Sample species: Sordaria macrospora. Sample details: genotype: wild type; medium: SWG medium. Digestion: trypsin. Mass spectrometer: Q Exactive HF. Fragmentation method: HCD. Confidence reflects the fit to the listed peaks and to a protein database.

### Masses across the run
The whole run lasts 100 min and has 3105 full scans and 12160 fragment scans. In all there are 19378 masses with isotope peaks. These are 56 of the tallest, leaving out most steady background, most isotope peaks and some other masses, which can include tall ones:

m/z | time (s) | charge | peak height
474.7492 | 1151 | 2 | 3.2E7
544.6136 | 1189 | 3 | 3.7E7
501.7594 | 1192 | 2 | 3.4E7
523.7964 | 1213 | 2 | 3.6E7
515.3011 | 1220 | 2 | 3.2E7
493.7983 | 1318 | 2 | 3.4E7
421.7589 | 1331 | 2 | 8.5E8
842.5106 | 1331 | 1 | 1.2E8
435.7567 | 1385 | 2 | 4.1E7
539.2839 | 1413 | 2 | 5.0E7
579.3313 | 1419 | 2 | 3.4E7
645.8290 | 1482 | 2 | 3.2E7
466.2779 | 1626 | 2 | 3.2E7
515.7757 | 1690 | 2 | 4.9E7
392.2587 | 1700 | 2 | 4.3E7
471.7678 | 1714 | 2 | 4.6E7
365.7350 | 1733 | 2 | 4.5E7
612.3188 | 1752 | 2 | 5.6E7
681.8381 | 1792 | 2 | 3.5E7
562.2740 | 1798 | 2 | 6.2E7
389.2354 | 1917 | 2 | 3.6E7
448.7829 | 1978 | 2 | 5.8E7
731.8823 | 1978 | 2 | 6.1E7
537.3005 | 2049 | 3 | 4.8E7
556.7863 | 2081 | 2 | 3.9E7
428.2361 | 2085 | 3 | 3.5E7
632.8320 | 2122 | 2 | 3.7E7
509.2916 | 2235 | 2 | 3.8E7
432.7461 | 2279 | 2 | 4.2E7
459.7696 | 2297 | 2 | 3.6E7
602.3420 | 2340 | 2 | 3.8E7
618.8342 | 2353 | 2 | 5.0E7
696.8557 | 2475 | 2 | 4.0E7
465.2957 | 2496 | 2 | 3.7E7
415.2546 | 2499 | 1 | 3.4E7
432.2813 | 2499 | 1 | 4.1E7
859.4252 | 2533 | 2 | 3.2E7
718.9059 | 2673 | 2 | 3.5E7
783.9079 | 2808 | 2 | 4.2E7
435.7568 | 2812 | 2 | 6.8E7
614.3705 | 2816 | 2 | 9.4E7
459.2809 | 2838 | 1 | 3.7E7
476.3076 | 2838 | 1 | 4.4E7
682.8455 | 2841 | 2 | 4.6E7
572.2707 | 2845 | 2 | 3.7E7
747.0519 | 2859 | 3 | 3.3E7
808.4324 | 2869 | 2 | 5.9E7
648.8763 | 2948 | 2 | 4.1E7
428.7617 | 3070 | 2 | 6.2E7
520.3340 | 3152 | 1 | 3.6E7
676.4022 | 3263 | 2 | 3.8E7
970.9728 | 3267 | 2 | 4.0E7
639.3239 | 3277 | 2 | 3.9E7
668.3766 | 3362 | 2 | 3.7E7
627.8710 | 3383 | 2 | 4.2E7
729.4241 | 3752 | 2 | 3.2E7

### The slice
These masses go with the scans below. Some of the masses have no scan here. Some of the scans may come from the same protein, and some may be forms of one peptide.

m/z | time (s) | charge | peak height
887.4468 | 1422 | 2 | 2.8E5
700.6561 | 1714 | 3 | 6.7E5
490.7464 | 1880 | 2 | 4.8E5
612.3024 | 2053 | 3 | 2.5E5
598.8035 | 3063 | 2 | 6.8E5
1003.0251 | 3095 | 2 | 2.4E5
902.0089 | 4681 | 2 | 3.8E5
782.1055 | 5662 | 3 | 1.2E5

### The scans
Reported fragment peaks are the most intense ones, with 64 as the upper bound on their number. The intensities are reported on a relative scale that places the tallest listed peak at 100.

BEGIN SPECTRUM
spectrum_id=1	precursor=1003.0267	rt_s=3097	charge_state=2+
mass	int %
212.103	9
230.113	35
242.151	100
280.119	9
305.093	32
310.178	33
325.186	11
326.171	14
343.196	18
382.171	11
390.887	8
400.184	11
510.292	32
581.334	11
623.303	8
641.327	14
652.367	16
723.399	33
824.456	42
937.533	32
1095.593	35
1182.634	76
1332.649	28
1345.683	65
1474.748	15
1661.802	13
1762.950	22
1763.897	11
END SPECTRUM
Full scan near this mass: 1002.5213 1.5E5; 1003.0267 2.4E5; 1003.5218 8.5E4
Peak identities: 310.178 (y2+ +YK) | 510.292 (y4+ +SI) | 581.334 (y5+ +A) | 652.367 (y6+ +A) | 723.399 (y7+ +A) | 824.456 (y8+ +T) | 937.533 (y9+ +L) | 1095.593 (y11+ +SA) | 1182.634 (y12+ +S) | 1345.683 (y13+ +Y) | 242.151 (b2+ +LQ) | 343.196 (b3+ +T) | 325.186 (b3-H2O+) | 326.171 (b3-NH3+) | 641.327 (b6-H2O+) | 212.103 (internal-QT-H2O) | 230.113 (internal-QT)
Rank 1: LQTSTQYSSALTAAASIYK via the M+1 peak
Conf.: 95%
From: Mitochondrial carrier protein (SMACR_03708, A0A8S8ZW46)

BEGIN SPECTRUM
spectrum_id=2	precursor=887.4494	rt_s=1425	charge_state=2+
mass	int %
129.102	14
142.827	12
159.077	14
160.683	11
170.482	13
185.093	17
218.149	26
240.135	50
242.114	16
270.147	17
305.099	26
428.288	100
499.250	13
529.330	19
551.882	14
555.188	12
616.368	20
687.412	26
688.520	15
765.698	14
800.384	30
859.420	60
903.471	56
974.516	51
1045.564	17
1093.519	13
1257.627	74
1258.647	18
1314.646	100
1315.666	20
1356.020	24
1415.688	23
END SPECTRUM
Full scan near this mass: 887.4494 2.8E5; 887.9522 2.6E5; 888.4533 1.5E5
Peak identities: 218.149 (y2+ +AK) | 428.288 (y4+ +PI) | 529.330 (y5+ +T) | 616.368 (y6+ +S) | 687.412 (y7+ +A) | 903.471 (y9+ +SE) | 974.516 (y10+ +A) | 1045.564 (y11+ +A) | 1257.627 (y13+ +PD) | 1314.646 (y14+ +G) | 1415.688 (y15+ +T) | 159.077 (b2+ +AS) | 800.384 (b9+) | 129.102 (y1-H2O+) | 240.135 (b3-H2O+) | 499.250 (b6-H2O+)
Rank 1: ASVTTGPDAASEASTPIAK
Conf.: 99%
From: Small ribosomal subunit protein uS10m (SMACR_08086, A0A8S8ZKK1)

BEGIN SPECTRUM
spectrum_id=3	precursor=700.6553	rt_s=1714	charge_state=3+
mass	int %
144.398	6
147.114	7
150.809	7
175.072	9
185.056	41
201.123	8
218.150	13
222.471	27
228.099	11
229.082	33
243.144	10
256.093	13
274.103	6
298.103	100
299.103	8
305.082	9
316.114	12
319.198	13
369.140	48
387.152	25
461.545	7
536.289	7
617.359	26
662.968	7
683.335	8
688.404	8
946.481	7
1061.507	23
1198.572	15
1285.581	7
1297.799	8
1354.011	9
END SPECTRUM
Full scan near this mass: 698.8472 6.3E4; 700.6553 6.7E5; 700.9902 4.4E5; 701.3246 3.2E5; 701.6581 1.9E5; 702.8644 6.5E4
Peak identities: 147.114 (y1+ +K) | 218.150 (y2+ +A) | 319.198 (y3+ +T) | 617.359 (y6+ +GLQ) | 688.404 (y7+ +A) | 946.481 (y10+ +GNS) | 1061.507 (y11+ +D) | 1198.572 (y12+ +H) | 662.968 (y20+++) | 229.082 (b2+ +[+42.0106]-AD) | 316.114 (b3+ +S) | 387.152 (b4+ +A) | 201.123 (y2-NH3+) | 298.103 (b3-H2O+) | 369.140 (b4-H2O+) | 256.093 (internal-DSA-H2O) | 274.103 (internal-DSA)
Rank 1: [+42.0106]-ADSAADIESHDGNSAGLQTAK
Conf.: 99%
From: Mitochondrial carrier protein (SMACR_03708, A0A8S8ZW46)

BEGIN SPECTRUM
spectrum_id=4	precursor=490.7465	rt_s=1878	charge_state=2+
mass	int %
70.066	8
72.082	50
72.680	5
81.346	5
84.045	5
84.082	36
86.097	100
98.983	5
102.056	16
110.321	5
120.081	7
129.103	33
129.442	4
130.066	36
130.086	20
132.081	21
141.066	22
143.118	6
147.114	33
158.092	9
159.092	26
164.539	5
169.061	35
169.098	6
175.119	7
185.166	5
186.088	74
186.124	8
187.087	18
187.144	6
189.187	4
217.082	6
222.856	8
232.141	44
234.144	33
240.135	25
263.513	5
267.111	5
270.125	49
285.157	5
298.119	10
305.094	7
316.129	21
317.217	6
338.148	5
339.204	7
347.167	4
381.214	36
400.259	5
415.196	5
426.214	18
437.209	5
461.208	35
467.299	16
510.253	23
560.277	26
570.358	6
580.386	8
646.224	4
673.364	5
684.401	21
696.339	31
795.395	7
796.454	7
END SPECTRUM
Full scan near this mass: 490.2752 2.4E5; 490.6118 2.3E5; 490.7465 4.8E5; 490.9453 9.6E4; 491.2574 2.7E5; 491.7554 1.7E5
Peak identities: 147.114 (y1+ +K) | 234.144 (y2+ +S) | 381.214 (y3+ +F) | 510.253 (y4+ +E) | 696.339 (y5+ +W) | 795.395 (y6+ +V) | 186.088 (b2+ +AN) | 285.157 (b3+ +V) | 129.103 (y1-H2O+) | 130.086 (y1-NH3+) | 169.061 (b2-NH3+) | 158.092 (a2+) | 415.196 (internal-VWE) | 72.082 (immonium V) | 84.045 (immonium E-H2O) | 84.082 (immonium K-NH3) | 102.056 (immonium E) | 120.081 (immonium F) | 159.092 (immonium W)
Rank 1: ANVWEFSK
Conf.: 99%
From: Small ribosomal subunit protein uS10m (SMACR_08086, A0A8S8ZKK1)

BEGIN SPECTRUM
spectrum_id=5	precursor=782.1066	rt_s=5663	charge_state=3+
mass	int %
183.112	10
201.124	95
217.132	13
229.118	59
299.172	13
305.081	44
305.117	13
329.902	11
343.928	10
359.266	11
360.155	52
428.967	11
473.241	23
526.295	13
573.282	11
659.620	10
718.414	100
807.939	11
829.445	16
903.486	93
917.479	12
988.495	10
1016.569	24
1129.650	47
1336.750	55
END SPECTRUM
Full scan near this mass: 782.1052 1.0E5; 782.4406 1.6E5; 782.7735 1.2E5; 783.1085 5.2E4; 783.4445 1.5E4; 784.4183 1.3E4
Peak identities: 359.266 (y3+ +IVK) | 718.414 (y6+ +PFD) | 903.486 (y8+ +GQ) | 1016.569 (y9+ +I) | 1129.650 (y10+ +L) | 229.118 (b2+ +DL) | 917.479 (b10+) | 988.495 (b11+ +A) | 829.445 (y7-NH3+) | 201.124 (a2+) | 299.172 (internal-AQV) | 360.155 (internal-PFD) | 473.241 (internal-PFDI)
Rank 1: DLFSGAVGGIAQVLIGQPFDIVK
Conf.: 90%
From: Mitochondrial carrier protein (SMACR_03708, A0A8S8ZW46)

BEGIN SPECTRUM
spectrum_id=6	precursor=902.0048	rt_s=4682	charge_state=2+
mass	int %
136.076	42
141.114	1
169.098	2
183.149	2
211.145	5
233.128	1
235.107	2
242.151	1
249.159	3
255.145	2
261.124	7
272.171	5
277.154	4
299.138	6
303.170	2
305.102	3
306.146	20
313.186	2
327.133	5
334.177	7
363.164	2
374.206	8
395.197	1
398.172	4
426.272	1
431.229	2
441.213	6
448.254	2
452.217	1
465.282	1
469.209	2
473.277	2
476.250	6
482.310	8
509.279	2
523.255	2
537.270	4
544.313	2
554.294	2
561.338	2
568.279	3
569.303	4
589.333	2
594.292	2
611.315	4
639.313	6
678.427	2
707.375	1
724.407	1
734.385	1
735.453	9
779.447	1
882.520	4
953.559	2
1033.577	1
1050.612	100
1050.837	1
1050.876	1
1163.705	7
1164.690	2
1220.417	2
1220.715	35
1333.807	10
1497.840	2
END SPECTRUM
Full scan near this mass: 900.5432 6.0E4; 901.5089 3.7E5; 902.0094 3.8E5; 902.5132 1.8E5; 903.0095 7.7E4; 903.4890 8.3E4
Peak identities: 272.171 (y2+ +PR) | 482.310 (y4+ +PL) | 678.427 (y6+ +PV) | 735.453 (y7+ +G) | 882.520 (y8+ +F) | 953.559 (y9+ +A) | 1050.612 (y10+ +P) | 1163.705 (y11+ +L) | 1220.715 (y12+ +G) | 1333.807 (y13+ +L) | 306.146 (b3+ +AAY) | 469.209 (b4+ +Y) | 639.313 (b6+ +LG) | 255.145 (y2-NH3+) | 465.282 (y4-NH3+) | 1033.577 (y10-NH3+) | 734.385 (b7-H2O+) | 441.213 (a4+) | 169.098 (internal-PA) | 183.149 (internal-LP-CO) | 211.145 (internal-LP) | 235.107 (internal-AY) | 249.159 (internal-YL-CO) | 277.154 (internal-YL) | 299.138 (internal-YY-CO) | 327.133 (internal-YY) | 334.177 (internal-YLG) | 398.172 (internal-AYY) | 136.076 (immonium Y)
Rank 1: AAYYLGLPAFGPVPLPR via the M+1 peak
Conf.: 99%
From: Small ribosomal subunit protein uS10m (SMACR_08086, A0A8S8ZKK1)

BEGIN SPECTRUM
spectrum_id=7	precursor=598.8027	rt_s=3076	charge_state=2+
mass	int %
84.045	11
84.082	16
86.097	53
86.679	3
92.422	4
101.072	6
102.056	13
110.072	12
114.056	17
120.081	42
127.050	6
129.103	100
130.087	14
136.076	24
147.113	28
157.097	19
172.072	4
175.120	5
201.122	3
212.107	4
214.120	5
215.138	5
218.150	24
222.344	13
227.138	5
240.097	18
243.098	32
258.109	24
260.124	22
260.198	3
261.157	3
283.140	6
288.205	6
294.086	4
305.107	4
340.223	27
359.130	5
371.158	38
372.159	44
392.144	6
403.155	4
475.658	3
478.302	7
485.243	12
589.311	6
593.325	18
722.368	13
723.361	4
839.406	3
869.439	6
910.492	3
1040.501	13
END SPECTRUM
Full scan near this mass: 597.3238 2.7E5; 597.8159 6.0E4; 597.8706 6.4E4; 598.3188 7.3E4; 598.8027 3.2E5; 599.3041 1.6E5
Peak identities: 147.113 (y1+ +K) | 218.150 (y2+ +A) | 478.302 (y4+ +FL) | 593.325 (y5+ +D) | 722.368 (y6+ +E) | 869.439 (y7+ +F) | 1040.501 (y9+ +GN) | 157.097 (b2+ +GV) | 214.120 (b3+ +G) | 130.087 (y1-NH3+) | 201.122 (y2-NH3+) | 129.103 (a2+) | 172.072 (internal-GN) | 261.157 (internal-FL) | 392.144 (internal-FED) | 84.045 (immonium E-H2O) | 84.082 (immonium K-NH3) | 86.097 (immonium L/I) | 102.056 (immonium E) | 120.081 (immonium F)
Rank 1: GVGNFEDFLAK
Conf.: 99%
From: Small ribosomal subunit protein uS10m (SMACR_08086, A0A8S8ZKK1)

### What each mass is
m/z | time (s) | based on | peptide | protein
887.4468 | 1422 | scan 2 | ASVTTGPDAASEASTPIAK | Small ribosomal subunit protein uS10m (A0A8S8ZKK1)
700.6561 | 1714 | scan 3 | [+42.0106]-ADSAADIESHDGNSAGLQTAK | Mitochondrial carrier protein (A0A8S8ZW46)
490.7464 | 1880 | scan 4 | ANVWEFSK | Small ribosomal subunit protein uS10m (A0A8S8ZKK1)
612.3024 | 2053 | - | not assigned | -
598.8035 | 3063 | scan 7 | GVGNFEDFLAK | Small ribosomal subunit protein uS10m (A0A8S8ZKK1)
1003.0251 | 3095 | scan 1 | LQTSTQYSSALTAAASIYK via the M+1 peak | Mitochondrial carrier protein (A0A8S8ZW46)
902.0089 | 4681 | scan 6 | AAYYLGLPAFGPVPLPR via the M+1 peak | Small ribosomal subunit protein uS10m (A0A8S8ZKK1)
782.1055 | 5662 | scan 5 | DLFSGAVGGIAQVLIGQPFDIVK | Mitochondrial carrier protein (A0A8S8ZW46)

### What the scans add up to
- Scans 1, 3 and 5: 3 peptides of Mitochondrial carrier protein (SMACR_03708, A0A8S8ZW46). These scans cover residues 2-45 and 48-66 of its 313 residues.
- Scans 2, 4, 6 and 7: 4 peptides of Small ribosomal subunit protein uS10m (SMACR_08086, A0A8S8ZKK1). These scans cover residues 36-54, 132-148, 207-214 and 247-257 of its 266 residues.